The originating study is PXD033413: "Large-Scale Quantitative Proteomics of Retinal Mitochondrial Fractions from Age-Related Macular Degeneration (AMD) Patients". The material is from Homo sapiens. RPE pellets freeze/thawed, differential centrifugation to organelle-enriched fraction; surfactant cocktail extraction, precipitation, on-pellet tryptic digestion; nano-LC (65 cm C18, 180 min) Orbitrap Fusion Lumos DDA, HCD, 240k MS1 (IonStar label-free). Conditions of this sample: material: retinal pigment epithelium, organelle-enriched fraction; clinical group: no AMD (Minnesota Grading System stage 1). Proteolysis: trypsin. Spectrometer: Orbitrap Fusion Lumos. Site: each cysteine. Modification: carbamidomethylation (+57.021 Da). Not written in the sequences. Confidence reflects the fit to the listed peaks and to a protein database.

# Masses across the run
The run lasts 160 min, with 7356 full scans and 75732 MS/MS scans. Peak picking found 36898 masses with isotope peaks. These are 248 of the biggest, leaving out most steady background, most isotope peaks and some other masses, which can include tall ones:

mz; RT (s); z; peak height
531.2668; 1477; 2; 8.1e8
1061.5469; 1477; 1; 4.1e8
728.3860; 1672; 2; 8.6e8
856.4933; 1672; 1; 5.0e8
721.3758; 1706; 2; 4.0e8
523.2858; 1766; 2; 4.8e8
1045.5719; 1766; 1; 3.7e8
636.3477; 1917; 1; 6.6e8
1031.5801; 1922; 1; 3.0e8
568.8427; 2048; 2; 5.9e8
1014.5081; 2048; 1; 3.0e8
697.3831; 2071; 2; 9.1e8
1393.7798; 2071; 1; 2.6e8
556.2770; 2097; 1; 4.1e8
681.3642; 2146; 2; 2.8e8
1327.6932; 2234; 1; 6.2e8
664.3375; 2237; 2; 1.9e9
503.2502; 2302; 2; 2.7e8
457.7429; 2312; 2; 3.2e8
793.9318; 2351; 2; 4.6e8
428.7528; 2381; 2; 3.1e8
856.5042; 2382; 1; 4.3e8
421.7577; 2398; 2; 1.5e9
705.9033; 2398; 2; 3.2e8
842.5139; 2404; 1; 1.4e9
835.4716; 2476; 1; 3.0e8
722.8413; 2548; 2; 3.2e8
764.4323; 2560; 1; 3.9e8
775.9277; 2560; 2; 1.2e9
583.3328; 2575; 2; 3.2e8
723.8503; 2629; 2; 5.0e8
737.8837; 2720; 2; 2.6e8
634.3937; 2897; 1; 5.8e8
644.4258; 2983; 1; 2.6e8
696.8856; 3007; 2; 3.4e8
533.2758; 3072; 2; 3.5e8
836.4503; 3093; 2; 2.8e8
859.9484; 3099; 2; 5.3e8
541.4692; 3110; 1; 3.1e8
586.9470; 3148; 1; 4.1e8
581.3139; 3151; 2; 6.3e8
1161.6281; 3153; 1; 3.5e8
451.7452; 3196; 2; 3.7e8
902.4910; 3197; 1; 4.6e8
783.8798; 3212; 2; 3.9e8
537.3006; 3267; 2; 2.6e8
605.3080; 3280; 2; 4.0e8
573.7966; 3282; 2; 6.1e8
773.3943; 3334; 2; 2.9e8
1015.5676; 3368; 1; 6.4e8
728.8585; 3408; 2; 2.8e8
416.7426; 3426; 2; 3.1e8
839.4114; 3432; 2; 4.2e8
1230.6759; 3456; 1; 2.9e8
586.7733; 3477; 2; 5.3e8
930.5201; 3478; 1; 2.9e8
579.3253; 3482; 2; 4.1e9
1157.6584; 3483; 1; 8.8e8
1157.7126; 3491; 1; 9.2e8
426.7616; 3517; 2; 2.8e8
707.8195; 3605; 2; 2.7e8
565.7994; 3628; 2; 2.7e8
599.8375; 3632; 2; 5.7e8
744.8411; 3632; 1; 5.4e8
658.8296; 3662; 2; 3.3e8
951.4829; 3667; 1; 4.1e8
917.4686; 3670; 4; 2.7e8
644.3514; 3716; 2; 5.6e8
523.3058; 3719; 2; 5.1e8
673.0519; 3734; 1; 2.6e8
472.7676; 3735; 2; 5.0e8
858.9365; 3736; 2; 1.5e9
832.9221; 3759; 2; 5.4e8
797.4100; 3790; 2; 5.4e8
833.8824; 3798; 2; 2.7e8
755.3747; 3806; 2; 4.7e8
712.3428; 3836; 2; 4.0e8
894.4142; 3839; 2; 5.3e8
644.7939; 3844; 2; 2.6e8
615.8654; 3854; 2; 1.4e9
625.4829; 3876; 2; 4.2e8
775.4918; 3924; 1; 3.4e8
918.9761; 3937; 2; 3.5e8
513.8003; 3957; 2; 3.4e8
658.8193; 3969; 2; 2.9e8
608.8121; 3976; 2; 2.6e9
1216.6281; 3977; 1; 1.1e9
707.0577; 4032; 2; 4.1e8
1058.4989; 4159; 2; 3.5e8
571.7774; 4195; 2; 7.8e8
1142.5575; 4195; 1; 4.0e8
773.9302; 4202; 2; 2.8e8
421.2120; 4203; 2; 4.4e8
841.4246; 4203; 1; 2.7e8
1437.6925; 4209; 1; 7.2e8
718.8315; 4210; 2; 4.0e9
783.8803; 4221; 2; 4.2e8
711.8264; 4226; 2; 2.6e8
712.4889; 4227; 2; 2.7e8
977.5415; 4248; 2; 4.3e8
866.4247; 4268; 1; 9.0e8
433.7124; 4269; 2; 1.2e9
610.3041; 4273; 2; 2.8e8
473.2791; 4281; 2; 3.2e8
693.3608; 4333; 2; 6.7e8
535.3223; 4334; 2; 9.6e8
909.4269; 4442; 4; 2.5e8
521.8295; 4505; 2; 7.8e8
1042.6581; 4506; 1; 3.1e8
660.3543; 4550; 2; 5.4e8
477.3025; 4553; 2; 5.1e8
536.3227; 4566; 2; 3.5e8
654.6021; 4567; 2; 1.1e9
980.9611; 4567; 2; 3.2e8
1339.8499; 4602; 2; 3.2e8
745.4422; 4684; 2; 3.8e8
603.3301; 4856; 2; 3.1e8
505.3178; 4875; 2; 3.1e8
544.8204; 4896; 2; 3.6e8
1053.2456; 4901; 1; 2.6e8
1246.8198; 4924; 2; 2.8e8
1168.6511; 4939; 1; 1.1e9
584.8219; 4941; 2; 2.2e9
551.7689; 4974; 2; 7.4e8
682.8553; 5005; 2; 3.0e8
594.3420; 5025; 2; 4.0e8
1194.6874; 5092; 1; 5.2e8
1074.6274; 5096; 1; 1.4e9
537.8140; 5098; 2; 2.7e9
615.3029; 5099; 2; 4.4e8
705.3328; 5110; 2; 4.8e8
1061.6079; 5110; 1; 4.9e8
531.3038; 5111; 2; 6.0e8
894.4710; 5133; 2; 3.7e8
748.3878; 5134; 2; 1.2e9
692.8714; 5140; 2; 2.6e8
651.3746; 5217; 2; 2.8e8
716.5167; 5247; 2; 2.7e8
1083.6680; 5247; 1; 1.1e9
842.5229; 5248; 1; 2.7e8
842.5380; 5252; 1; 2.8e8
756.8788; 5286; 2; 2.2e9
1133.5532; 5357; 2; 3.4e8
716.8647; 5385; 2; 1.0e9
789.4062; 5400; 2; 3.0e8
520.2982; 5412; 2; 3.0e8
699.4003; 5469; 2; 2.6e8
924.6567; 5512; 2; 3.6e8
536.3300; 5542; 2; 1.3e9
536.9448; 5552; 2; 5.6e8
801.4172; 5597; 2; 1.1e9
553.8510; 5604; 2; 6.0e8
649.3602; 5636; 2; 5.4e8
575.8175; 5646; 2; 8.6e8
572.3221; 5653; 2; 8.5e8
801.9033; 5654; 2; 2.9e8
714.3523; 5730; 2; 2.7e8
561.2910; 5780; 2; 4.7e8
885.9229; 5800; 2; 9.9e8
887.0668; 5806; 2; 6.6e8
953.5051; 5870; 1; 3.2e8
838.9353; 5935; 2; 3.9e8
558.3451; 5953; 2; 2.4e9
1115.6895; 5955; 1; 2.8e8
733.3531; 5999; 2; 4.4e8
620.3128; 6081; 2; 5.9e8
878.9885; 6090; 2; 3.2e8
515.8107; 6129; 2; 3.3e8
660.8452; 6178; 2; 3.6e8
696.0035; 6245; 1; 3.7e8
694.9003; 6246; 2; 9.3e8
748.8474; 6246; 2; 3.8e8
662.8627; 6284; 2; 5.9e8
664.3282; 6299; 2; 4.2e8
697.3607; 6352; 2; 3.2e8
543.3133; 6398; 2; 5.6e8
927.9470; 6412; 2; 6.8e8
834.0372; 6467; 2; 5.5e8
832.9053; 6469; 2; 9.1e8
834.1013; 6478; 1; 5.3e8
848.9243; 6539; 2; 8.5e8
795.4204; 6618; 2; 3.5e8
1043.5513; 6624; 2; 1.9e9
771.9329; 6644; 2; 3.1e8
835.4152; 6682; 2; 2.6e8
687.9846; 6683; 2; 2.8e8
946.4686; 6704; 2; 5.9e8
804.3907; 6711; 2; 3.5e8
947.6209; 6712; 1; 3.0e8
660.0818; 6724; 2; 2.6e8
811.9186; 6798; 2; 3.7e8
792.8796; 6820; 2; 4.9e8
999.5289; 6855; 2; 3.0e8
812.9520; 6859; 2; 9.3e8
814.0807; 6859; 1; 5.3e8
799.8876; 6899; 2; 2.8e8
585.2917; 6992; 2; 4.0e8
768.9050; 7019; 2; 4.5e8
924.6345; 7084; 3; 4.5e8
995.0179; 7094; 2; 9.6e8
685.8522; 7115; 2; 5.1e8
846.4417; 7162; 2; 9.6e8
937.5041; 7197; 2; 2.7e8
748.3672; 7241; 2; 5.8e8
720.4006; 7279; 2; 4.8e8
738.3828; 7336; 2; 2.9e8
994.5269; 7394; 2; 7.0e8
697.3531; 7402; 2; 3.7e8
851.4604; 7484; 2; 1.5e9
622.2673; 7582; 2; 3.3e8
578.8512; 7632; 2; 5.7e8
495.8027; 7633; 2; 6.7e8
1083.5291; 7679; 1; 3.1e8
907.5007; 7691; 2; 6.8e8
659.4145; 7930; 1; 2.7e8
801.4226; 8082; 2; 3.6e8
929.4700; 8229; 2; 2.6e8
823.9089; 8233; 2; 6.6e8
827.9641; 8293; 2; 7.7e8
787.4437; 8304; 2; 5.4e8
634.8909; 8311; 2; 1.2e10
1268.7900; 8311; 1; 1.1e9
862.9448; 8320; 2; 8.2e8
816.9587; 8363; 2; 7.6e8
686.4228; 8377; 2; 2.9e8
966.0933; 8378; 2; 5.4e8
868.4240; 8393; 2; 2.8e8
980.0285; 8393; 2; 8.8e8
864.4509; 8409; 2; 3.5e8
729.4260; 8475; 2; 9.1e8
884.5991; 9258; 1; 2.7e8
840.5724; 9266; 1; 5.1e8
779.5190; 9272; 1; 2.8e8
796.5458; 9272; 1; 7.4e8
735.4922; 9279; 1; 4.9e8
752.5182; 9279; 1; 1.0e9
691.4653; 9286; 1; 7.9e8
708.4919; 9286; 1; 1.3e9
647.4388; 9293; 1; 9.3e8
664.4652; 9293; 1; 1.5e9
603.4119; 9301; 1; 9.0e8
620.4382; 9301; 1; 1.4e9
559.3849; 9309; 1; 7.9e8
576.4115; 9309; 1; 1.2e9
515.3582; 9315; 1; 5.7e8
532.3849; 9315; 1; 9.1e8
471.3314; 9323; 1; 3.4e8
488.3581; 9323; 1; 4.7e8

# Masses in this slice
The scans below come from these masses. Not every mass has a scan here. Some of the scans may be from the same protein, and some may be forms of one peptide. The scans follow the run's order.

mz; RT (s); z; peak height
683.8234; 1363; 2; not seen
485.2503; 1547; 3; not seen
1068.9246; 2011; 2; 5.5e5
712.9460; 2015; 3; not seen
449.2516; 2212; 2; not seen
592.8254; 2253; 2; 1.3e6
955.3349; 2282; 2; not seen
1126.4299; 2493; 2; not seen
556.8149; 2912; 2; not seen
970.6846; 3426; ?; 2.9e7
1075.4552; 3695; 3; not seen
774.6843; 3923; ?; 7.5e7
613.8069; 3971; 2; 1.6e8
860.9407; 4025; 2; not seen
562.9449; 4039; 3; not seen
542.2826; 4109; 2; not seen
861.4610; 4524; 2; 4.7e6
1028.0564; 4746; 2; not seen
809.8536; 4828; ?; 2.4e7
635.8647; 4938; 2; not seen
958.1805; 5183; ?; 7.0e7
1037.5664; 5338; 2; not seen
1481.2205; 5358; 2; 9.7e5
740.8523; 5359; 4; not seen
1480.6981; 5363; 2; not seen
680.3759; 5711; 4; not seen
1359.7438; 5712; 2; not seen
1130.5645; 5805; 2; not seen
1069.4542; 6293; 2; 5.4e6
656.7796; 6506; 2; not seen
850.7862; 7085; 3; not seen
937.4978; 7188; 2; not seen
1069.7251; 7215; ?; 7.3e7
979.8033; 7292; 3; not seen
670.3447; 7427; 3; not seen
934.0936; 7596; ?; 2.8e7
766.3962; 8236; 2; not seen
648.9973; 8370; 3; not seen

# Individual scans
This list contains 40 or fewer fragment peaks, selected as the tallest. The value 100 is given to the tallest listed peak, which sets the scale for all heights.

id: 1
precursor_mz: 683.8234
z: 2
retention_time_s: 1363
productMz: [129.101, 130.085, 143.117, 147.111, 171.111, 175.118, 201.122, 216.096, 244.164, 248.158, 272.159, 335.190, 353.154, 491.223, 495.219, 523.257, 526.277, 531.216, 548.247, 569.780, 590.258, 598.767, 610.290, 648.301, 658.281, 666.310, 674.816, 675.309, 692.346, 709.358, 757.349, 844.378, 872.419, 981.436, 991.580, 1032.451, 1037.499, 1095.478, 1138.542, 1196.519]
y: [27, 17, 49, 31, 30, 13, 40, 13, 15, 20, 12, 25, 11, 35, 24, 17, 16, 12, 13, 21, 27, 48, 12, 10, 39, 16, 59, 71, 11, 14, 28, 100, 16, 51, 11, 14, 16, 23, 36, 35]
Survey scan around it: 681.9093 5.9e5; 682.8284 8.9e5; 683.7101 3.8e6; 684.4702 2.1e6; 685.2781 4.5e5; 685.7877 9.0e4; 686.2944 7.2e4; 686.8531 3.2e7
Likeliest peptide: AVTNHSVYCSTK (0.99)
Source protein: L-xylulose reductase (DCXR, Q7Z4W1)
Peak identities:
* 129.101 = y1-H2O
* 130.085 = y1-NH3
* 143.117 = a2
* 147.111 = y1
* 171.111 = b2
* 201.122 = internal-VT
* 216.096 = internal-TN
* 244.164 = a3
* 248.158 = y2
* 272.159 = b3
* 335.190 = y3
* 353.154 = internal-TNH
* 491.223 = y8(2+)
* 495.219 = y4
* 523.257 = b5
* 548.247 = y9(2+)
* 590.258 = y10-NH3(2+)
* 598.767 = y10(2+)
* 610.290 = b6
* 648.301 = y11(2+)
* 658.281 = y5
* 674.816 = p-H2O(2+)
* 675.309 = p-NH3(2+)
* 709.358 = b7
* 757.349 = y6
* 844.378 = y7
* 872.419 = b8
* 981.436 = y8
* 1032.451 = b9
* 1095.478 = y9
* 1196.519 = y10

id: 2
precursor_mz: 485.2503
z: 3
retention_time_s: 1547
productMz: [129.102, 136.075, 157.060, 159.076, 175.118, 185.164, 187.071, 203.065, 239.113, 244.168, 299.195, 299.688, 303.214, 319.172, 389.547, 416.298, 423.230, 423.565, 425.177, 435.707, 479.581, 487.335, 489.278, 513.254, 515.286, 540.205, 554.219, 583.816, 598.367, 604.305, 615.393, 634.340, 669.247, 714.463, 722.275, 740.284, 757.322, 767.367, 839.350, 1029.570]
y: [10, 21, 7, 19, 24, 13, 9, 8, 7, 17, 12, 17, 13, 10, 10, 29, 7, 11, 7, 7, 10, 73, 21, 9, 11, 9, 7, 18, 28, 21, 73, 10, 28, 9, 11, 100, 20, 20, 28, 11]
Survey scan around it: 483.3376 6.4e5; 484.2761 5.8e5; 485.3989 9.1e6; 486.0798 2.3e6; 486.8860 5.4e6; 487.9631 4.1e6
Likeliest peptide: DATHDEAVQALKR (0.99)
Source protein: Beta-1-syntrophin (SNTB1, Q13884)
Peak identities:
* 159.076 = a2
* 175.118 = y1
* 187.071 = b2
* 239.113 = internal-TH
* 244.168 = y4(2+)
* 299.688 = y5-NH3(2+)
* 303.214 = y2
* 389.547 = y10(3+)
* 416.298 = y3
* 423.230 = y11(3+)
* 425.177 = b4
* 487.335 = y4
* 515.286 = y9(2+)
* 540.205 = b5
* 583.816 = y10(2+)
* 598.367 = y5-NH3
* 615.393 = y5
* 634.340 = y11(2+)
* 669.247 = b6
* 714.463 = y6
* 722.275 = b7-H2O
* 740.284 = b7
* 839.350 = b8
* 1029.570 = y9

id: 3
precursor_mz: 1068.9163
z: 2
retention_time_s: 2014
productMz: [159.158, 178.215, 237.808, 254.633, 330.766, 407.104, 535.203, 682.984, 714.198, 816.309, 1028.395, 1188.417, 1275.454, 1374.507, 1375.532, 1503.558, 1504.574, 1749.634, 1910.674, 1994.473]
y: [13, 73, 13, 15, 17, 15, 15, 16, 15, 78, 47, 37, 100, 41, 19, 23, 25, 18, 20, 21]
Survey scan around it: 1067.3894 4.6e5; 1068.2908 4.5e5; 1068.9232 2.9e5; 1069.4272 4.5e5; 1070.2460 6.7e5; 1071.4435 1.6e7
Likeliest peptide: VKCDMEVSCPDGYTCCR (0.90)
Source protein: Progranulin (GRN, P28799)
Peak identities:
* 407.104 = internal-CDM
* 816.309 = y6
* 1028.395 = y8
* 1188.417 = y9
* 1275.454 = y10
* 1374.507 = y11
* 1503.558 = y12
* 1504.574 = y12 13C
* 1749.634 = y14

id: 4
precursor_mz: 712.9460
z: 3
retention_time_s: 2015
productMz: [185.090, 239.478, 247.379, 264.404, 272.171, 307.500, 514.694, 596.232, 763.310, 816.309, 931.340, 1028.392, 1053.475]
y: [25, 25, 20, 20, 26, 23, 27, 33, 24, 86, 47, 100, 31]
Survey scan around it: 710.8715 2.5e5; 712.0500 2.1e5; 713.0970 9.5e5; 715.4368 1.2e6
Likeliest peptide: VKCDMEVSCPDGYTCCR (0.90)
Source protein: Progranulin (GRN, P28799)
Peak identities:
* 514.694 = y8(2+)
* 596.232 = y4
* 763.310 = b6
* 816.309 = y6
* 931.340 = y7
* 1028.392 = y8

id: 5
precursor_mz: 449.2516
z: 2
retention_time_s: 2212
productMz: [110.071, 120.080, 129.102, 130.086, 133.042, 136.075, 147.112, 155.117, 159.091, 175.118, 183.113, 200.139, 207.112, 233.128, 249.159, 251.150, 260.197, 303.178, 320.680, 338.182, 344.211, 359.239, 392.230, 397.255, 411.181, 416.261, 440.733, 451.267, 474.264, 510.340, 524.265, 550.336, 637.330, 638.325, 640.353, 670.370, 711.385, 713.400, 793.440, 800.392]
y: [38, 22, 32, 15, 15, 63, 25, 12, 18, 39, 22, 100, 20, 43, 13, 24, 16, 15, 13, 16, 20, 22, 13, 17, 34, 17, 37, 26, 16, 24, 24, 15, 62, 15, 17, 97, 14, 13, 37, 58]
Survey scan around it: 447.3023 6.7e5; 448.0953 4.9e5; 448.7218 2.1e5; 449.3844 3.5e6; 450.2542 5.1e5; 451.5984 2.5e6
Likeliest peptide: NLCLHLK (0.99)
Source protein: Superkiller complex protein 3 (SKIC3, Q6PGP7)
Peak identities:
* 110.071 = imm. H
* 129.102 = y1-H2O
* 130.086 = y1-NH3
* 133.042 = imm. C(cam)
* 147.112 = y1
* 200.139 = a2
* 260.197 = y2
* 392.230 = y6(2+)
* 397.255 = y3
* 411.181 = internal-CLH
* 440.733 = p-NH3(2+)
* 510.340 = y4
* 524.265 = internal-LCLH
* 670.370 = y5

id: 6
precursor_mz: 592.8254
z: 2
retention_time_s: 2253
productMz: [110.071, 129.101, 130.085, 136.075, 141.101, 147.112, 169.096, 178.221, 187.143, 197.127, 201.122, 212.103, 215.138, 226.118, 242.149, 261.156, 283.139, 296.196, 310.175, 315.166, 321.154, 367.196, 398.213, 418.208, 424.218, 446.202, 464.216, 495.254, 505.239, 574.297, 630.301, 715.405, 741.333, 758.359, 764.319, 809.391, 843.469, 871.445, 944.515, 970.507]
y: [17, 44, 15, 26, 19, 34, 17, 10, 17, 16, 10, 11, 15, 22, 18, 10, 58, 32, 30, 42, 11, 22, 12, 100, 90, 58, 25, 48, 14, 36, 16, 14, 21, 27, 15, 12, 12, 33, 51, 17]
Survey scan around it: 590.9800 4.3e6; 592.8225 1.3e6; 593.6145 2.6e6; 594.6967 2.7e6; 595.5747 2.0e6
Likeliest peptide: LTVLQMTHNK (0.99)
Source protein: Optineurin (OPTN, Q96CV9)
Peak identities:
* 110.071 = imm. H
* 129.101 = y1-H2O
* 130.085 = y1-NH3
* 147.112 = y1
* 187.143 = a2
* 197.127 = b2-H2O
* 215.138 = b2
* 261.156 = y2
* 296.196 = b3-H2O
* 398.213 = y3
* 630.301 = y5
* 741.333 = y6-NH3
* 758.359 = y6
* 871.445 = y7
* 970.507 = y8

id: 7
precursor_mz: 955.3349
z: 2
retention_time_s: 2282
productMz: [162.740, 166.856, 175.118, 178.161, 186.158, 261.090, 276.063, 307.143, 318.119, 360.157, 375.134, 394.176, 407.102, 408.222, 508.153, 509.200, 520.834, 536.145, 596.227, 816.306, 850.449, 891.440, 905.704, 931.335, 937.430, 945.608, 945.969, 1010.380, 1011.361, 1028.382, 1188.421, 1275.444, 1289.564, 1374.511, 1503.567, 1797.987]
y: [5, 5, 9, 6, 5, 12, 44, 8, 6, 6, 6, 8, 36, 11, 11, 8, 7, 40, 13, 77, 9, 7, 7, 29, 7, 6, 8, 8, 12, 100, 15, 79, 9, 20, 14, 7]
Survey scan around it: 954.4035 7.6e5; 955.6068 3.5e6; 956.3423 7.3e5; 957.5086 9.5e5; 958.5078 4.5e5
Compared with scan 4, the neutral mass is about 227.16 Da lighter. Recurring here: that scan's y4, y6, y7 and y8. Moved by the same mass: scan 4's b6 to 536.145 (b4 here).
Likeliest peptide: CDMEVSCPDGYTCCR (0.99)
Source protein: Progranulin (GRN, P28799)
Peak identities:
* 175.118 = y1
* 261.090 = internal-ME
* 276.063 = b2
* 318.119 = y2-NH3
* 360.157 = internal-MEV
* 407.102 = b3
* 508.153 = a4
* 536.145 = b4
* 596.227 = y4
* 816.306 = y6
* 931.335 = y7
* 1010.380 = y8-H2O
* 1011.361 = y8-NH3
* 1028.382 = y8
* 1188.421 = y9
* 1275.444 = y10
* 1374.511 = y11
* 1503.567 = y12

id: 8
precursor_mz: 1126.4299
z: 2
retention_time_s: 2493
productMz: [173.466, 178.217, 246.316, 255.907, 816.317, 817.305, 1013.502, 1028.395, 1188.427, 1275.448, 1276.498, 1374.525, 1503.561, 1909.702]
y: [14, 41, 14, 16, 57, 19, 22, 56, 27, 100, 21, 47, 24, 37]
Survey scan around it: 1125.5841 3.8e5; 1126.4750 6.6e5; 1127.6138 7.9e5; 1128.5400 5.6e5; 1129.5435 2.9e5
Relative to scan 3, the neutral mass is about 115.03 Da heavier. Shared peaks include scan 3's y6, y8, y9, y10, y11 and y12.
Likeliest peptide: DVKCDMEVSCPDGYTCCR (0.90)
Source protein: Progranulin (GRN, P28799)
Peak identities:
* 816.317 = y6
* 1028.395 = y8
* 1188.427 = y9
* 1275.448 = y10
* 1374.525 = y11
* 1503.561 = y12

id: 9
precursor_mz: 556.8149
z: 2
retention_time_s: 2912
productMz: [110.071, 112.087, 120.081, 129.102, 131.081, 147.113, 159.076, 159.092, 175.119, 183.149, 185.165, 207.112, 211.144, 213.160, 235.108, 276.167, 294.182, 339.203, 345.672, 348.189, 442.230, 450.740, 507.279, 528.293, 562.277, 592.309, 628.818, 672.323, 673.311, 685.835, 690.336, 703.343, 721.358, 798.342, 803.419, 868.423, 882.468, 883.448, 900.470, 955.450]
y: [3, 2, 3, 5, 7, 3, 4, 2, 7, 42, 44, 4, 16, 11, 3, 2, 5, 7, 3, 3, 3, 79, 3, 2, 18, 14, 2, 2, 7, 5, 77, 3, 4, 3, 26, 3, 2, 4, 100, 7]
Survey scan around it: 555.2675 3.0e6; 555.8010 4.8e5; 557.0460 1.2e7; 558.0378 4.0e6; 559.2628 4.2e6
Likeliest peptide: VIPIQCNIR (0.99)
Source protein: Peroxisomal trans-2-enoyl-CoA reductase (PECR, Q9BY49)
Peak identities:
* 112.087 = imm. R-NH3
* 175.119 = y1
* 183.149 = internal-IP-CO
* 185.165 = a2
* 211.144 = internal-IP
* 213.160 = b2
* 339.203 = internal-PIQ
* 345.672 = y5(2+)
* 442.230 = y7-NH3(2+)
* 450.740 = y7(2+)
* 507.279 = y8(2+)
* 562.277 = y4
* 673.311 = y5-NH3
* 690.336 = y5
* 803.419 = y6
* 883.448 = y7-NH3
* 900.470 = y7

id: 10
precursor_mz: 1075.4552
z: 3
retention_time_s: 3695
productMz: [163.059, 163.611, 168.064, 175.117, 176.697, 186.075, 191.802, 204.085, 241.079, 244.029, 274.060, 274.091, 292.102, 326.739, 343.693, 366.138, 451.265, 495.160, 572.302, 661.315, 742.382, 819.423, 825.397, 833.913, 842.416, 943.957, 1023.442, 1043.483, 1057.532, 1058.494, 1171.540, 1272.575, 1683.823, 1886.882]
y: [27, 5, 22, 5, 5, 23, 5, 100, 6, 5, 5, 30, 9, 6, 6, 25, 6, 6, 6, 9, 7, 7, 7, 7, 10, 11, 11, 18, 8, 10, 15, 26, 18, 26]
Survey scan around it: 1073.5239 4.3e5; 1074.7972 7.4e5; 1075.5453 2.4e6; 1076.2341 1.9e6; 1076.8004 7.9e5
Likeliest peptide: LANLTQGEDQYYLR carrying about 1541 Da of N-glycan of unsettled composition (0.90)
Source protein: Clusterin (CLU, P10909)
Peak identities:
* 168.064 = ox HexNAc-2H2O
* 175.117 = y1
* 186.075 = ox HexNAc-H2O
* 204.085 = ox HexNAc
* 366.138 = ox HexHexNAc
* 451.265 = y3
* 742.382 = y5
* 842.416 = Y0(2+)
* 943.957 = Y1(2+)
* 1043.483 = y8
* 1171.540 = y9
* 1272.575 = y10
* 1683.823 = Y0
* 1886.882 = Y1

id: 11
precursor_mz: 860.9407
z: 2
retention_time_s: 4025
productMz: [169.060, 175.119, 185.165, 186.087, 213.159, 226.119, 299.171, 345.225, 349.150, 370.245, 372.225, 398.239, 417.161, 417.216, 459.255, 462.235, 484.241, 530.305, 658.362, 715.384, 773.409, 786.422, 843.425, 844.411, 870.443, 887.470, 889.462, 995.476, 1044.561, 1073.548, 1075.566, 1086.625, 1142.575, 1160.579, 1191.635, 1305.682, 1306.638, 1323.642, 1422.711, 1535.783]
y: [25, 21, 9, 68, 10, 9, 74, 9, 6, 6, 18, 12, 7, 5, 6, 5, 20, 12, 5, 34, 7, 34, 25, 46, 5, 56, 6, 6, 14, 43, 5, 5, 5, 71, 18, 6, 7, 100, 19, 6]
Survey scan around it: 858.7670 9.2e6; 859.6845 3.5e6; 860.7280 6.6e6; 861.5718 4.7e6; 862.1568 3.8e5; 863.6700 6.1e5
Likeliest peptide: GQLVYSWTAGQGQAVR (0.99)
Source protein: Tapasin-related protein (TAPBPL, Q9BX59)
Peak identities:
* 169.060 = b2-NH3
* 175.119 = y1
* 185.165 = internal-LV-CO
* 186.087 = b2
* 213.159 = internal-LV
* 299.171 = b3
* 345.225 = y3
* 370.245 = a4
* 398.239 = b4
* 530.305 = y5
* 658.362 = y6
* 715.384 = y7
* 786.422 = y8
* 870.443 = y9-NH3
* 887.470 = y9
* 1073.548 = y10
* 1142.575 = y11-H2O
* 1160.579 = y11
* 1323.642 = y12
* 1422.711 = y13
* 1535.783 = y14

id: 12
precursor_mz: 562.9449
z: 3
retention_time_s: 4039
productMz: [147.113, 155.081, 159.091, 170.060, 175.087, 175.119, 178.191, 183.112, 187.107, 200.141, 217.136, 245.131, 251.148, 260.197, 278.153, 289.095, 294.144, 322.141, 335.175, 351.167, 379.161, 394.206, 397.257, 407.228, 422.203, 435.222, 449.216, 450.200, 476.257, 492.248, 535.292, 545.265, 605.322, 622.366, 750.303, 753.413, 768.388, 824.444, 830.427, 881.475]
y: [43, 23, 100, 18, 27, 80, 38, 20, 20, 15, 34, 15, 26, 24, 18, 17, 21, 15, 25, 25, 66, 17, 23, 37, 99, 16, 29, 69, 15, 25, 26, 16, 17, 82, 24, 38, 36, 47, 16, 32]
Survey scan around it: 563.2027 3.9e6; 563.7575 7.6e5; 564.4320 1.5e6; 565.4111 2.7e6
Likeliest peptide: FWCQQLAMPQHIK (0.99)
Source protein: E3 ubiquitin-protein ligase Itchy homolog (ITCH, Q96J02)
Peak identities:
* 147.113 = y1
* 159.091 = imm. W
* 260.197 = y2
* 397.257 = y3
* 476.257 = internal-PQHI
* 622.366 = y5
* 750.303 = b5
* 753.413 = y6
* 824.444 = y7

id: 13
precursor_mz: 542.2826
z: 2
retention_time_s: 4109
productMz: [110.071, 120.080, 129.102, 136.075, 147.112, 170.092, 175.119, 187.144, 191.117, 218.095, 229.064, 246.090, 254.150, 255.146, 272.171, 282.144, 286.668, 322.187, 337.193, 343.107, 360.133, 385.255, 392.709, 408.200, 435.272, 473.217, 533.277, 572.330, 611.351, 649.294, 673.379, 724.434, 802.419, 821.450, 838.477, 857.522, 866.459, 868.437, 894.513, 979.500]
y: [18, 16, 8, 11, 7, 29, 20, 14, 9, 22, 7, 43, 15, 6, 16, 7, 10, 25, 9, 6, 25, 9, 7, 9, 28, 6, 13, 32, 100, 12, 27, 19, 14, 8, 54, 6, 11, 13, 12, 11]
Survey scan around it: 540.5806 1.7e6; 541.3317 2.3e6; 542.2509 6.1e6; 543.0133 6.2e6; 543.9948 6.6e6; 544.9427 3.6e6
Likeliest peptide: NMNLPEIPR (0.90)
Source protein: AP-3 complex subunit sigma-1 (AP3S1, Q92572)
Peak identities:
* 175.119 = y1
* 218.095 = a2
* 229.064 = b2-NH3
* 246.090 = b2
* 255.146 = y2-NH3
* 272.171 = y2
* 343.107 = b3-NH3
* 360.133 = b3
* 385.255 = y3
* 473.217 = b4
* 533.277 = p-H2O(2+)
* 611.351 = y5
* 724.434 = y6
* 821.450 = y7-NH3
* 838.477 = y7

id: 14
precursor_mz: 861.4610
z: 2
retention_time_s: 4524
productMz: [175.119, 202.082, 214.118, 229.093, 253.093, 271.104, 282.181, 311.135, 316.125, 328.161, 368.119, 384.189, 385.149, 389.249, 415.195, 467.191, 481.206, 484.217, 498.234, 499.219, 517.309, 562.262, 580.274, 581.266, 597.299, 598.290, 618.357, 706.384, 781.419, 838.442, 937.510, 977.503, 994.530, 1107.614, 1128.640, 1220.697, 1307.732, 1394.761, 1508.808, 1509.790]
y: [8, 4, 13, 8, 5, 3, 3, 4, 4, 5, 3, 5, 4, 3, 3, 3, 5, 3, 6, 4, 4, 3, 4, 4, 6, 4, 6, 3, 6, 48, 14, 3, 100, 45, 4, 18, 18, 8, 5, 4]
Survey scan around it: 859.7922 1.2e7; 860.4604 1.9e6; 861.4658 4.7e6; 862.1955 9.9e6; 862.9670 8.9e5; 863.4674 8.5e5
Likeliest peptide: VNNSSLIGVGYTQTLR (0.90)
Source protein: Non-selective voltage-gated ion channel VDAC2 (VDAC2, P45880)
Peak identities:
* 175.119 = y1
* 202.082 = internal-NS
* 214.118 = b2
* 229.093 = internal-NN
* 311.135 = b3-NH3
* 316.125 = internal-NNS
* 328.161 = b3
* 389.249 = y3
* 415.195 = b4
* 484.217 = b5-H2O
* 517.309 = y4
* 597.299 = b6-H2O
* 618.357 = y5
* 781.419 = y6
* 838.442 = y7
* 937.510 = y8
* 977.503 = y9-NH3
* 994.530 = y9
* 1107.614 = y10
* 1220.697 = y11
* 1307.732 = y12
* 1394.761 = y13
* 1508.808 = y14

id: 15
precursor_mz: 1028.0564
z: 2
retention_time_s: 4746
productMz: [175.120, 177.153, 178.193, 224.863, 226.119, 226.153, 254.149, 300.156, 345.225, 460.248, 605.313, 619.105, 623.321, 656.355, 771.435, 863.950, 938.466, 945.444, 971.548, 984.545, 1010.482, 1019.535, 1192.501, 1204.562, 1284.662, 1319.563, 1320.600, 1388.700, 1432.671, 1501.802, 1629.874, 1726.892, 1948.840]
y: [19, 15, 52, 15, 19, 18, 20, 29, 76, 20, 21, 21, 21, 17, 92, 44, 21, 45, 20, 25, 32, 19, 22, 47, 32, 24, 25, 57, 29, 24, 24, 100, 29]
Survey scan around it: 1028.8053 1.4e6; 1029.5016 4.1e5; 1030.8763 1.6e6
Likeliest peptide: SLKPGALSNSESIPTIDGLR (0.99)
Source protein: STAM-binding protein (STAMBP, O95630)
Peak identities:
* 175.120 = y1
* 226.119 = internal-PGA
* 226.153 = internal-KP
* 345.225 = y3
* 460.248 = y4
* 771.435 = y7
* 863.950 = y17(2+)
* 971.548 = y9
* 984.545 = y19(2+)
* 1019.535 = p-NH3(2+)
* 1284.662 = b13
* 1388.700 = y13
* 1501.802 = y14
* 1629.874 = y16
* 1726.892 = y17

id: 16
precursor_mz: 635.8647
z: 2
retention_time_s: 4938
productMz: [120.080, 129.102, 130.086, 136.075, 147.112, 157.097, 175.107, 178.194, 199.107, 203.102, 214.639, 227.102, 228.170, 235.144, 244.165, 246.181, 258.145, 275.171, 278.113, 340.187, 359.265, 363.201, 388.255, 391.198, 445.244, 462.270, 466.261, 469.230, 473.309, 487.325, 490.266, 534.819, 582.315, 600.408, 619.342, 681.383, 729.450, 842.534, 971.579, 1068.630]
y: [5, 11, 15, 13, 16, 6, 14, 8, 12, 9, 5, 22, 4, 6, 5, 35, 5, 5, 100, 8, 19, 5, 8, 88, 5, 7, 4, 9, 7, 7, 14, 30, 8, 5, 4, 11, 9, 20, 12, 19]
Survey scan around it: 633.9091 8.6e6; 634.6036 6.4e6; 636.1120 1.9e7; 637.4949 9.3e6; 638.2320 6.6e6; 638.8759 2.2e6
Likeliest peptide: TTPELEIVLQK (0.99)
Source protein: Elongator complex protein 1 (ELP1, O95163)
Peak identities:
* 129.102 = y1-H2O
* 130.086 = y1-NH3
* 147.112 = y1
* 175.107 = a2
* 203.102 = b2
* 258.145 = y2-NH3
* 275.171 = y2
* 340.187 = internal-PEL
* 388.255 = y3
* 469.230 = internal-PELE
* 487.325 = y4
* 534.819 = y9(2+)
* 582.315 = internal-PELEI
* 600.408 = y5
* 681.383 = internal-PELEIV
* 729.450 = y6
* 842.534 = y7
* 971.579 = y8
* 1068.630 = y9

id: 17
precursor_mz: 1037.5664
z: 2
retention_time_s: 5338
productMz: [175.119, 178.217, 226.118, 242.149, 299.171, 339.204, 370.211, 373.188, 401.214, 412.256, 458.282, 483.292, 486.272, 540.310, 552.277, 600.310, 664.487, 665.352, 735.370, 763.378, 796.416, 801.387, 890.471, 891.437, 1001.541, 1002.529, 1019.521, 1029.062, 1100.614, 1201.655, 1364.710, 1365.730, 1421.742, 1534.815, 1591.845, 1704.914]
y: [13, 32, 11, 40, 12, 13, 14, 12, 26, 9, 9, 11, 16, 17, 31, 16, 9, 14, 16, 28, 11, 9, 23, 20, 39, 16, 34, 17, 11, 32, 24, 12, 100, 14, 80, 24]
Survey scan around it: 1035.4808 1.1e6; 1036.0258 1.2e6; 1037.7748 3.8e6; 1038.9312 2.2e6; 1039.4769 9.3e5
Likeliest peptide: GAIQLGIGYTVGNLTSKPER (0.99)
Source protein: Phosphatidylinositol 4-phosphate 5-kinase type-1 beta (PIP5K1B, O14986)
Peak identities:
* 175.119 = y1
* 242.149 = b3
* 299.171 = internal-QLG
* 370.211 = b4
* 401.214 = y3
* 412.256 = internal-IQLG
* 483.292 = b5
* 540.310 = b6
* 796.416 = y15(2+)
* 1001.541 = y9
* 1029.062 = p-NH3(2+)
* 1100.614 = y10
* 1201.655 = y11
* 1364.710 = y12
* 1421.742 = y13
* 1534.815 = y14
* 1591.845 = y15
* 1704.914 = y16

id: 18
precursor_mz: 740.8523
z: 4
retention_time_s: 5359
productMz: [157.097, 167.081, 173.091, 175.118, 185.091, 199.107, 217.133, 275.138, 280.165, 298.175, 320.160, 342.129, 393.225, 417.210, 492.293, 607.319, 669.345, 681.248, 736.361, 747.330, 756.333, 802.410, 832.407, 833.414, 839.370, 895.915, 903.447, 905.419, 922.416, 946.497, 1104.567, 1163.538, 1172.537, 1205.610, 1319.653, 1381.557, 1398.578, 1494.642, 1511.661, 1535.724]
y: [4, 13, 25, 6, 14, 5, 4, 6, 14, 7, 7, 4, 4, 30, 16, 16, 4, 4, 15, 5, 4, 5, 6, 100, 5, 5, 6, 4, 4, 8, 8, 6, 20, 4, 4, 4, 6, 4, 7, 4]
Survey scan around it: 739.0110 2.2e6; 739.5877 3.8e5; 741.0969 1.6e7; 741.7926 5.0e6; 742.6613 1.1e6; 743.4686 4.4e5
Likeliest peptide: TAFPSLPDTDDHKTDNTGTLPEDVAFR (0.99)
Source protein: Acyl-coenzyme A diphosphatase NUDT19 (NUDT19, A8MXV4)
Peak identities:
* 157.097 = internal-PS-CO
* 167.081 = internal-PS-H2O
* 173.091 = b2
* 175.118 = y1
* 185.091 = internal-PS
* 280.165 = internal-PSL-H2O
* 298.175 = internal-PSL
* 320.160 = b3
* 342.129 = internal-PED
* 393.225 = y3
* 417.210 = b4
* 492.293 = y4
* 607.319 = y5
* 681.248 = internal-PDTDDH
* 736.361 = y6
* 832.407 = y15(2+)
* 833.414 = y7
* 946.497 = y8
* 1104.567 = y10
* 1163.538 = y21-H2O(2+)
* 1172.537 = y21(2+)
* 1205.610 = y11
* 1319.653 = y12
* 1535.724 = y14

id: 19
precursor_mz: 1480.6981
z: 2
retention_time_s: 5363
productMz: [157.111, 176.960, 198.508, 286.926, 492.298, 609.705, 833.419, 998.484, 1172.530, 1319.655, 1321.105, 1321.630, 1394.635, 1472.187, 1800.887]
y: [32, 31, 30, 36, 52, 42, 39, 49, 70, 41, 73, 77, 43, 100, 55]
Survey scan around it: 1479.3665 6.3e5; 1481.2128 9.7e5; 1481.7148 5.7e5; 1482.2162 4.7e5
Same neutral mass as scan 18, in a different charge state and at about the same time. The peaks in common include scan 18's y4, y7, y12 and y21(2+).
Likeliest peptide: TAFPSLPDTDDHKTDNTGTLPEDVAFR (0.90)
Source protein: Acyl-coenzyme A diphosphatase NUDT19 (NUDT19, A8MXV4)
Peak identities:
* 492.298 = y4
* 833.419 = y7
* 1172.530 = y21(2+)
* 1319.655 = y12
* 1321.105 = y24(2+)
* 1394.635 = y25(2+)
* 1472.187 = p-NH3(2+)
* 1800.887 = y16

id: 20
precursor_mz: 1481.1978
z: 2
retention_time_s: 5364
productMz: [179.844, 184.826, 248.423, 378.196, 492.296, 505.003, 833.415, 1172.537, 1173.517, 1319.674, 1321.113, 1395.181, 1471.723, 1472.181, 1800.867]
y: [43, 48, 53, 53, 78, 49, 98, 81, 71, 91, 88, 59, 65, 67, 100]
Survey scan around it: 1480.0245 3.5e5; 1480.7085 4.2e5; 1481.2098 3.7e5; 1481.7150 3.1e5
Likeliest peptide: TAFPSLPDTDDHKTDNTGTLPEDVAFR picked at isotope +1 (0.60)
Source protein: Acyl-coenzyme A diphosphatase NUDT19 (NUDT19, A8MXV4), if the peptide is right
Peak identities:
* 492.296 = y4
* 833.415 = y7
* 1172.537 = y21(2+)
* 1319.674 = y12
* 1321.113 = y24(2+)
* 1472.181 = p-NH3(2+)
* 1800.867 = y16

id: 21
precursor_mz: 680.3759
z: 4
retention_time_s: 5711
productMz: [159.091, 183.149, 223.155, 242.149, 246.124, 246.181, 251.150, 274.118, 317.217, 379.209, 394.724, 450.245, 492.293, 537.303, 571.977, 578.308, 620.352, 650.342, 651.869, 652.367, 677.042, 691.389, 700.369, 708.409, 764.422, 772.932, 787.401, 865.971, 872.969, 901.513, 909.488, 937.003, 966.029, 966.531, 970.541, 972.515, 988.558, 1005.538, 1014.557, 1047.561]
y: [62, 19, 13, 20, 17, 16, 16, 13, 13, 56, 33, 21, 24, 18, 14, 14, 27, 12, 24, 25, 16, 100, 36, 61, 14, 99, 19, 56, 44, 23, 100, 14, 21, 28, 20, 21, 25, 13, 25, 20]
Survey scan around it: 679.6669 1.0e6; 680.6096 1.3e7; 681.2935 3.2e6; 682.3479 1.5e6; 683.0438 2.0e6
Likeliest peptide: LQHIQAPLSWELVRPHIYGYAVK (0.99)
Source protein: Thiol S-methyltransferase TMT1A (TMT1A, Q9H8H3)
Peak identities:
* 159.091 = imm. W
* 223.155 = internal-HI-CO
* 242.149 = b2
* 246.124 = internal-SW-CO
* 246.181 = y2
* 251.150 = internal-HI
* 274.118 = internal-SW
* 317.217 = y3
* 379.209 = b3
* 394.724 = b7(2+)
* 450.245 = internal-HIQA
* 492.293 = b4
* 537.303 = y5
* 620.352 = b5
* 651.869 = y11(2+)
* 652.367 = y11(2+) 13C
* 691.389 = b6
* 700.369 = y6
* 708.409 = y12(2+)
* 764.422 = y13-NH3(2+)
* 772.932 = y13(2+)
* 865.971 = y14(2+)
* 909.488 = y15(2+)
* 966.029 = y16(2+)
* 966.531 = y16(2+) 13C
* 970.541 = b9-H2O
* 988.558 = b9
* 1014.557 = y17(2+)
* 1047.561 = y9

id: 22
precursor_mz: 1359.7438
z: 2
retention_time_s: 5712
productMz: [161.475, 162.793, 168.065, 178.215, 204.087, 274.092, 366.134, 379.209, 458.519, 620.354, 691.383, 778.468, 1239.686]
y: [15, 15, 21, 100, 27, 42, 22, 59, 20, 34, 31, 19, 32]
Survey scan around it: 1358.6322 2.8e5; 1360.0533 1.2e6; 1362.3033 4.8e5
Same neutral mass as scan 21, in a different charge state and at about the same time. The peaks in common include scan 21's b3, b5 and b6.
Likeliest peptide: LQHIQAPLSWELVRPHIYGYAVK (0.60)
Source protein: Thiol S-methyltransferase TMT1A (TMT1A, Q9H8H3), if the peptide is right
Peak identities:
* 379.209 = b3
* 620.354 = b5
* 691.383 = b6

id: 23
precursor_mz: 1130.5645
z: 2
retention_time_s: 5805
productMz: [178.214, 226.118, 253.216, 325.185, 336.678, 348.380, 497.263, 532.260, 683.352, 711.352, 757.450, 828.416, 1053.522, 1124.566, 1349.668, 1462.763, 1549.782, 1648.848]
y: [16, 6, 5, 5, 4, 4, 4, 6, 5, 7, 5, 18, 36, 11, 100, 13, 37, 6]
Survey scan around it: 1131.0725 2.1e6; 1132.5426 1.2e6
Likeliest peptide: WAEGPAVSLPQAPQPQAGGWGR (0.90)
Source protein: DENN domain-containing protein 11 (DENND11, A4D1U4)
Peak identities:
* 226.118 = internal-PQ
* 325.185 = internal-GPAV
* 532.260 = y5
* 683.352 = a7
* 711.352 = b7
* 828.416 = y8
* 1053.522 = y10
* 1124.566 = y11
* 1349.668 = y13
* 1462.763 = y14
* 1549.782 = y15
* 1648.848 = y16

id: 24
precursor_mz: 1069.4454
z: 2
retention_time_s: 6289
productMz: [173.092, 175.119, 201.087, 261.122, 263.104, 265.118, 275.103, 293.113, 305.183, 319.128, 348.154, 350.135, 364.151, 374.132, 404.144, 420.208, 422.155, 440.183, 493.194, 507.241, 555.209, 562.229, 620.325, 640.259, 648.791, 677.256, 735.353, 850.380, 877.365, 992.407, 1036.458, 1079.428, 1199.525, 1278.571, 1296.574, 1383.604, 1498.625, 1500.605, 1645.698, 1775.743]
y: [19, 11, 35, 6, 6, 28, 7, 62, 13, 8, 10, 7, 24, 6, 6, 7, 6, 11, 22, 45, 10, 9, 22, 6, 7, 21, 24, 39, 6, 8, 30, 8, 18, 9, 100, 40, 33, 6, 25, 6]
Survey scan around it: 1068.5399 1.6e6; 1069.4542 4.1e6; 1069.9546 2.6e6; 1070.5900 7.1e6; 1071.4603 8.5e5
Likeliest peptide: AEYEFDSPYWDDISDSAK (0.99)
Source protein: Calcium/calmodulin-dependent protein kinase type 1 (CAMK1, Q14012) (or a close relative)
Peak identities:
* 173.092 = a2
* 201.087 = b2
* 261.122 = internal-PY
* 263.104 = internal-FD
* 265.118 = internal-EY-CO
* 275.103 = internal-EY-H2O
* 293.113 = internal-EY
* 305.183 = y3
* 348.154 = internal-SPY
* 350.135 = internal-FDS
* 364.151 = b3
* 404.144 = internal-EYE-H2O
* 420.208 = y4
* 422.155 = internal-EYE
* 440.183 = internal-YEF
* 493.194 = b4
* 507.241 = y5
* 555.209 = internal-YEFD
* 562.229 = internal-PYWD
* 620.325 = y6
* 640.259 = b5
* 648.791 = y11(2+)
* 677.256 = internal-PYWDD
* 735.353 = y7
* 850.380 = y8
* 1036.458 = y9
* 1199.525 = y10
* 1278.571 = y11-H2O
* 1296.574 = y11
* 1383.604 = y12
* 1498.625 = y13
* 1645.698 = y14

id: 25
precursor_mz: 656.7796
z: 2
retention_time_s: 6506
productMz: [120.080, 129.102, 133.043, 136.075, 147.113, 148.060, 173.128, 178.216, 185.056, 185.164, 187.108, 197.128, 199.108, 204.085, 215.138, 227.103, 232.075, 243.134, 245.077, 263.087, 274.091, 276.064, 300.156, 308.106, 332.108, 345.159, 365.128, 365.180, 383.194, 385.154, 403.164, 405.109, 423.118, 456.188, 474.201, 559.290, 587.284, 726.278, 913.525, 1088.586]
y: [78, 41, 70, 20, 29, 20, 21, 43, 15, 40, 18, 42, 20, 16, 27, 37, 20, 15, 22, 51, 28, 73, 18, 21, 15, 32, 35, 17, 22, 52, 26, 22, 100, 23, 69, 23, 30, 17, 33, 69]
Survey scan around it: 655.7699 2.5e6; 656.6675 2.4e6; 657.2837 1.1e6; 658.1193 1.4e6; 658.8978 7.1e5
Likeliest peptide: EICALVGFCDE (0.99)
Source protein: Prosaposin (PSAP, P07602)
Peak identities:
* 120.080 = imm. F
* 133.043 = imm. C(cam)
* 148.060 = y1
* 215.138 = a2
* 232.075 = internal-CA
* 243.134 = b2
* 245.077 = y2-H2O
* 263.087 = y2
* 276.064 = internal-CD
* 308.106 = internal-FC
* 345.159 = internal-ICA
* 365.128 = internal-GFC
* 385.154 = b3-H2O
* 403.164 = b3
* 405.109 = y3-H2O
* 423.118 = y3
* 456.188 = b4-H2O
* 474.201 = b4
* 559.290 = a5
* 587.284 = b5
* 726.278 = y6

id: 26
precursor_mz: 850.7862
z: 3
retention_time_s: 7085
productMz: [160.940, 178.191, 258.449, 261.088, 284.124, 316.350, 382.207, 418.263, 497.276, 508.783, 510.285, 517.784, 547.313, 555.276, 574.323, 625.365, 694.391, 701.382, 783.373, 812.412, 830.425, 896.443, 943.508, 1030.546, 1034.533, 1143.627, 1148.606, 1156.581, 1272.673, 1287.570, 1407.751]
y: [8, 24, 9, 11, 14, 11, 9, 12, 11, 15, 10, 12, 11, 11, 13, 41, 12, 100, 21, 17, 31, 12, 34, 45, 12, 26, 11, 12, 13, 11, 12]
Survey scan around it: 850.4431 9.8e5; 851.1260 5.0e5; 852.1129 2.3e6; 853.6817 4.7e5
Likeliest peptide: KPSALQPPNTLMELSLEPADSLAK (0.90)
Source protein: Transmembrane protein 72 (TMEM72, A0PK05)
Peak identities:
* 261.088 = internal-ME
* 284.124 = internal-PAD
* 418.263 = y4
* 508.783 = b10-H2O(2+)
* 517.784 = b10(2+)
* 555.276 = internal-PADSLA
* 574.323 = b11(2+)
* 625.365 = b6
* 701.382 = y7
* 812.412 = y8-H2O
* 830.425 = y8
* 943.508 = y9
* 1030.546 = y10
* 1143.627 = y11
* 1272.673 = y12

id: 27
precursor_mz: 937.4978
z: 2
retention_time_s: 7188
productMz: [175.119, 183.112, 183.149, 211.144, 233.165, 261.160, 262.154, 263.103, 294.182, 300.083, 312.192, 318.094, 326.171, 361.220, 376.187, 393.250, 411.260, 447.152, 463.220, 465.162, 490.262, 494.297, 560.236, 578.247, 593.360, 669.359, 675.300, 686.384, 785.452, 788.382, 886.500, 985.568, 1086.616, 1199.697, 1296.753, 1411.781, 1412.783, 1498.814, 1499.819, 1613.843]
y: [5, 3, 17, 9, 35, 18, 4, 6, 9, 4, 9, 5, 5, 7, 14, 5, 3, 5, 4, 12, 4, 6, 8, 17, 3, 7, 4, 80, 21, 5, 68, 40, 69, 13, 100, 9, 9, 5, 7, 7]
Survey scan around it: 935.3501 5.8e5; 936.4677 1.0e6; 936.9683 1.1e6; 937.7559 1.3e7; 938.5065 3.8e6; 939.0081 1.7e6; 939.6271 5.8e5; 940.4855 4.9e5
Likeliest peptide: LFDSDPITVTVPVEVSR (0.99)
Source protein: Clusterin (CLU, P10909)
Peak identities:
* 175.119 = y1
* 183.149 = internal-PI-CO
* 211.144 = internal-PI
* 233.165 = a2
* 261.160 = b2
* 262.154 = y2
* 263.103 = internal-FD
* 294.182 = internal-PIT-H2O
* 300.083 = internal-DSD-H2O
* 312.192 = internal-PIT
* 318.094 = internal-DSD
* 326.171 = internal-DPI
* 361.220 = y3
* 376.187 = b3
* 411.260 = internal-PITV
* 463.220 = b4
* 465.162 = internal-FDSD
* 490.262 = y4
* 560.236 = b5-H2O
* 578.247 = b5
* 669.359 = y6-NH3
* 675.300 = b6
* 686.384 = y6
* 785.452 = y7
* 788.382 = b7
* 886.500 = y8
* 985.568 = y9
* 1086.616 = y10
* 1199.697 = y11
* 1296.753 = y12
* 1411.781 = y13
* 1412.783 = y13 13C
* 1498.814 = y14
* 1499.819 = y14 13C
* 1613.843 = y15

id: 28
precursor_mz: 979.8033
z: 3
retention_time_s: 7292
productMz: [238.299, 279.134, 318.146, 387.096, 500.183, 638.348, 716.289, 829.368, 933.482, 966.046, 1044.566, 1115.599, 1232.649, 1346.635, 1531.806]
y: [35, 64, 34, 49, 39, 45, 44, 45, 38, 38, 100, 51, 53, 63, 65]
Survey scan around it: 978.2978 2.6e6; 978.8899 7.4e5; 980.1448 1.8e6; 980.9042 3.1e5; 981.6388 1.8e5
Likeliest peptide: MEDPGSVLSTACGTPGYVAPEVLAQKPY (0.60)
Source protein: Calcium/calmodulin-dependent protein kinase type 1 (CAMK1, Q14012), if the peptide is right
Peak identities:
* 279.134 = y2
* 638.348 = internal-PEVLAQ
* 716.289 = b7
* 829.368 = b8
* 1044.566 = y9
* 1115.599 = y10
* 1531.806 = y14

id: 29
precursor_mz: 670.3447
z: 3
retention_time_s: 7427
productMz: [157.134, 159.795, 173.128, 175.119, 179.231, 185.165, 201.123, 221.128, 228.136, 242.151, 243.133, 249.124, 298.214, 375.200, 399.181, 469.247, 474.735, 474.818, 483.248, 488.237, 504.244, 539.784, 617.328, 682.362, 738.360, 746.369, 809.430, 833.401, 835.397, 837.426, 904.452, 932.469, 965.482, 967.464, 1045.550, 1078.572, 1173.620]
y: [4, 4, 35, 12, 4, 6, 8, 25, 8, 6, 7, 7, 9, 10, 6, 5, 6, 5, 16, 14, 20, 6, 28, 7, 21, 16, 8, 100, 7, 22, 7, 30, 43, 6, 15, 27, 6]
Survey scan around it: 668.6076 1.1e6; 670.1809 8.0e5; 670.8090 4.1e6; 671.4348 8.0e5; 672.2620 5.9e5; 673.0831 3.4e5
Likeliest peptide: FQVNAQSGVISTRM(ox)ALDR (0.60)
Source protein: Protocadherin Fat 4 (FAT4, Q6V0I7), if the peptide is right
Peak identities:
* 175.119 = y1
* 375.200 = b3
* 474.735 = y8-NH3(2+)
* 483.248 = y8(2+)
* 539.784 = y9(2+)
* 965.482 = y8
* 1078.572 = y9
Likely co-fragmented peptide: FNHPEIVQLVSELEAER, charge 3, m/z 670.68; its peaks: y4 504.244, y5 617.328, b6 738.360, y6 746.369, y7 833.401, b7 837.426, y8 932.469, y9 1045.550

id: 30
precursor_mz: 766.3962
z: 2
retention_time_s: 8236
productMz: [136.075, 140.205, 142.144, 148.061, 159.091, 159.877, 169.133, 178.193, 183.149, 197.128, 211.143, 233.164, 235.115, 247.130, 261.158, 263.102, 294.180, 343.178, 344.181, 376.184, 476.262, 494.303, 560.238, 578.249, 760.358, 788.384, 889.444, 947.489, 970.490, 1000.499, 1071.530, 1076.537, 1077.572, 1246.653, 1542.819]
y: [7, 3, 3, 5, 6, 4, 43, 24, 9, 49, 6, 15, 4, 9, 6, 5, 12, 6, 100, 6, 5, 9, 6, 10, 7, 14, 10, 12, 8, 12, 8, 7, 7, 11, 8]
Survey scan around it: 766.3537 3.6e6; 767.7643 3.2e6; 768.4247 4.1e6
Against scan 27, this peptide measures about 342.20 Da lighter. Shared peaks include that scan's b2, b3, b5 and b7. Shifted by that mass: scan 27's y4 to 148.061 (y1 here), y6 to 344.181 (y3 here).
Likeliest peptide: LFDSDPITVTVPVE (0.99)
Source protein: Clusterin (CLU, P10909)
Peak identities:
* 148.061 = y1
* 169.133 = internal-VP-CO
* 183.149 = internal-PI-CO
* 197.128 = internal-VP
* 211.143 = internal-PI
* 233.164 = a2
* 247.130 = y2
* 261.158 = b2
* 263.102 = internal-FD
* 344.181 = y3
* 376.184 = b3
* 560.238 = b5-H2O
* 578.249 = b5
* 788.384 = b7
* 889.444 = b8
* 970.490 = b9-H2O
* 1071.530 = b10-H2O

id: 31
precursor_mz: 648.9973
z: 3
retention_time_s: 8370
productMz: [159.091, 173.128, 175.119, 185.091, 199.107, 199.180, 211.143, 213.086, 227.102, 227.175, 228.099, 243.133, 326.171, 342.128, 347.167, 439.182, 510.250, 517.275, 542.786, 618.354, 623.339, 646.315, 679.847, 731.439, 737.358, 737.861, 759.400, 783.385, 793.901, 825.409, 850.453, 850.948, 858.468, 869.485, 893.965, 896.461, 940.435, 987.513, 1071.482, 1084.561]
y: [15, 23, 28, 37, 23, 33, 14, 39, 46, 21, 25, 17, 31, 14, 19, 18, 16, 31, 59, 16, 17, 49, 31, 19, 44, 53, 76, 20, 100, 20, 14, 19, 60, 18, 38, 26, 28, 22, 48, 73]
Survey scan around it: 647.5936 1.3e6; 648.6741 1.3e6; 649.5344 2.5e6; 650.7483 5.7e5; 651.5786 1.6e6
Likeliest peptide: ASSIIDELFQDRFFTR (0.90)
Source protein: Clusterin (CLU, P10909)
Peak identities:
* 175.119 = y1
* 228.099 = b3-H2O
* 679.847 = y10(2+)
* 737.358 = y11(2+)
* 737.861 = y11(2+) 13C
* 793.901 = y12(2+)
* 850.453 = y13(2+)
* 850.948 = y13(2+) 13C
* 893.965 = y14(2+)

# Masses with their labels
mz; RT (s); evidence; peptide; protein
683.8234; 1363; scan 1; AVTNHSVYCSTK; DCXR
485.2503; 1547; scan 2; DATHDEAVQALKR; SNTB1
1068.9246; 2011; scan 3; VKCDMEVSCPDGYTCCR; GRN
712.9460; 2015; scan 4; VKCDMEVSCPDGYTCCR; GRN
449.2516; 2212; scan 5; NLCLHLK; SKIC3
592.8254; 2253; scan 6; LTVLQMTHNK; OPTN
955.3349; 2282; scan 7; CDMEVSCPDGYTCCR; GRN
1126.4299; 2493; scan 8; DVKCDMEVSCPDGYTCCR; GRN
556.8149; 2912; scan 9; VIPIQCNIR; PECR
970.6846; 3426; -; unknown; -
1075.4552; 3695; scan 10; LANLTQGEDQYYLR with an N-glycan of about 1541 Da, composition not settled; CLU
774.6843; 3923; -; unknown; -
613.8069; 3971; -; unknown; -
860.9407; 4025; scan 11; GQLVYSWTAGQGQAVR; TAPBPL
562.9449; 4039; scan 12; FWCQQLAMPQHIK; ITCH
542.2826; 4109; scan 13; NMNLPEIPR; AP3S1
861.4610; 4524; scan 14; VNNSSLIGVGYTQTLR; VDAC2
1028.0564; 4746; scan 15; SLKPGALSNSESIPTIDGLR; STAMBP
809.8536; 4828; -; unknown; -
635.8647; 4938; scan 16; TTPELEIVLQK; ELP1
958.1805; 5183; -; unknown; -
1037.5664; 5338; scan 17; GAIQLGIGYTVGNLTSKPER; PIP5K1B
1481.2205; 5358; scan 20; TAFPSLPDTDDHKTDNTGTLPEDVAFR picked at isotope +1 (uncertain); NUDT19, if the peptide is right
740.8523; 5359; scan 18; TAFPSLPDTDDHKTDNTGTLPEDVAFR; NUDT19
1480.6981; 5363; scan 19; TAFPSLPDTDDHKTDNTGTLPEDVAFR; NUDT19
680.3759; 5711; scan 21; LQHIQAPLSWELVRPHIYGYAVK; TMT1A
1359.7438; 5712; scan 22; LQHIQAPLSWELVRPHIYGYAVK (uncertain); TMT1A, if the peptide is right
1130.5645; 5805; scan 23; WAEGPAVSLPQAPQPQAGGWGR; DENND11
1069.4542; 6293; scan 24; AEYEFDSPYWDDISDSAK; CAMK1 (or a close relative)
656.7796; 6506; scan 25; EICALVGFCDE; PSAP
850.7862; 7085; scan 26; KPSALQPPNTLMELSLEPADSLAK; TMEM72
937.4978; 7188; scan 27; LFDSDPITVTVPVEVSR; CLU
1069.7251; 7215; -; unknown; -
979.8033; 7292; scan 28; MEDPGSVLSTACGTPGYVAPEVLAQKPY (uncertain); CAMK1, if the peptide is right
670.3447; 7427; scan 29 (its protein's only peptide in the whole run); FQVNAQSGVISTRM(ox)ALDR (uncertain); FAT4, if the peptide is right (rests on one peptide)
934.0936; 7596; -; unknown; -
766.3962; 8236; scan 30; LFDSDPITVTVPVE; CLU
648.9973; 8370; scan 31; ASSIIDELFQDRFFTR; CLU

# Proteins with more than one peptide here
- Scans 3, 4, 7 and 8: 3 peptides of Progranulin (GRN, P28799). These scans cover residues 281-298 of its 593 residues.
- Scans 10, 27, 30 and 31: 4 peptides of Clusterin (CLU, P10909). These scans cover residues 183-198, 372-385 and 409-425 of its 449 residues.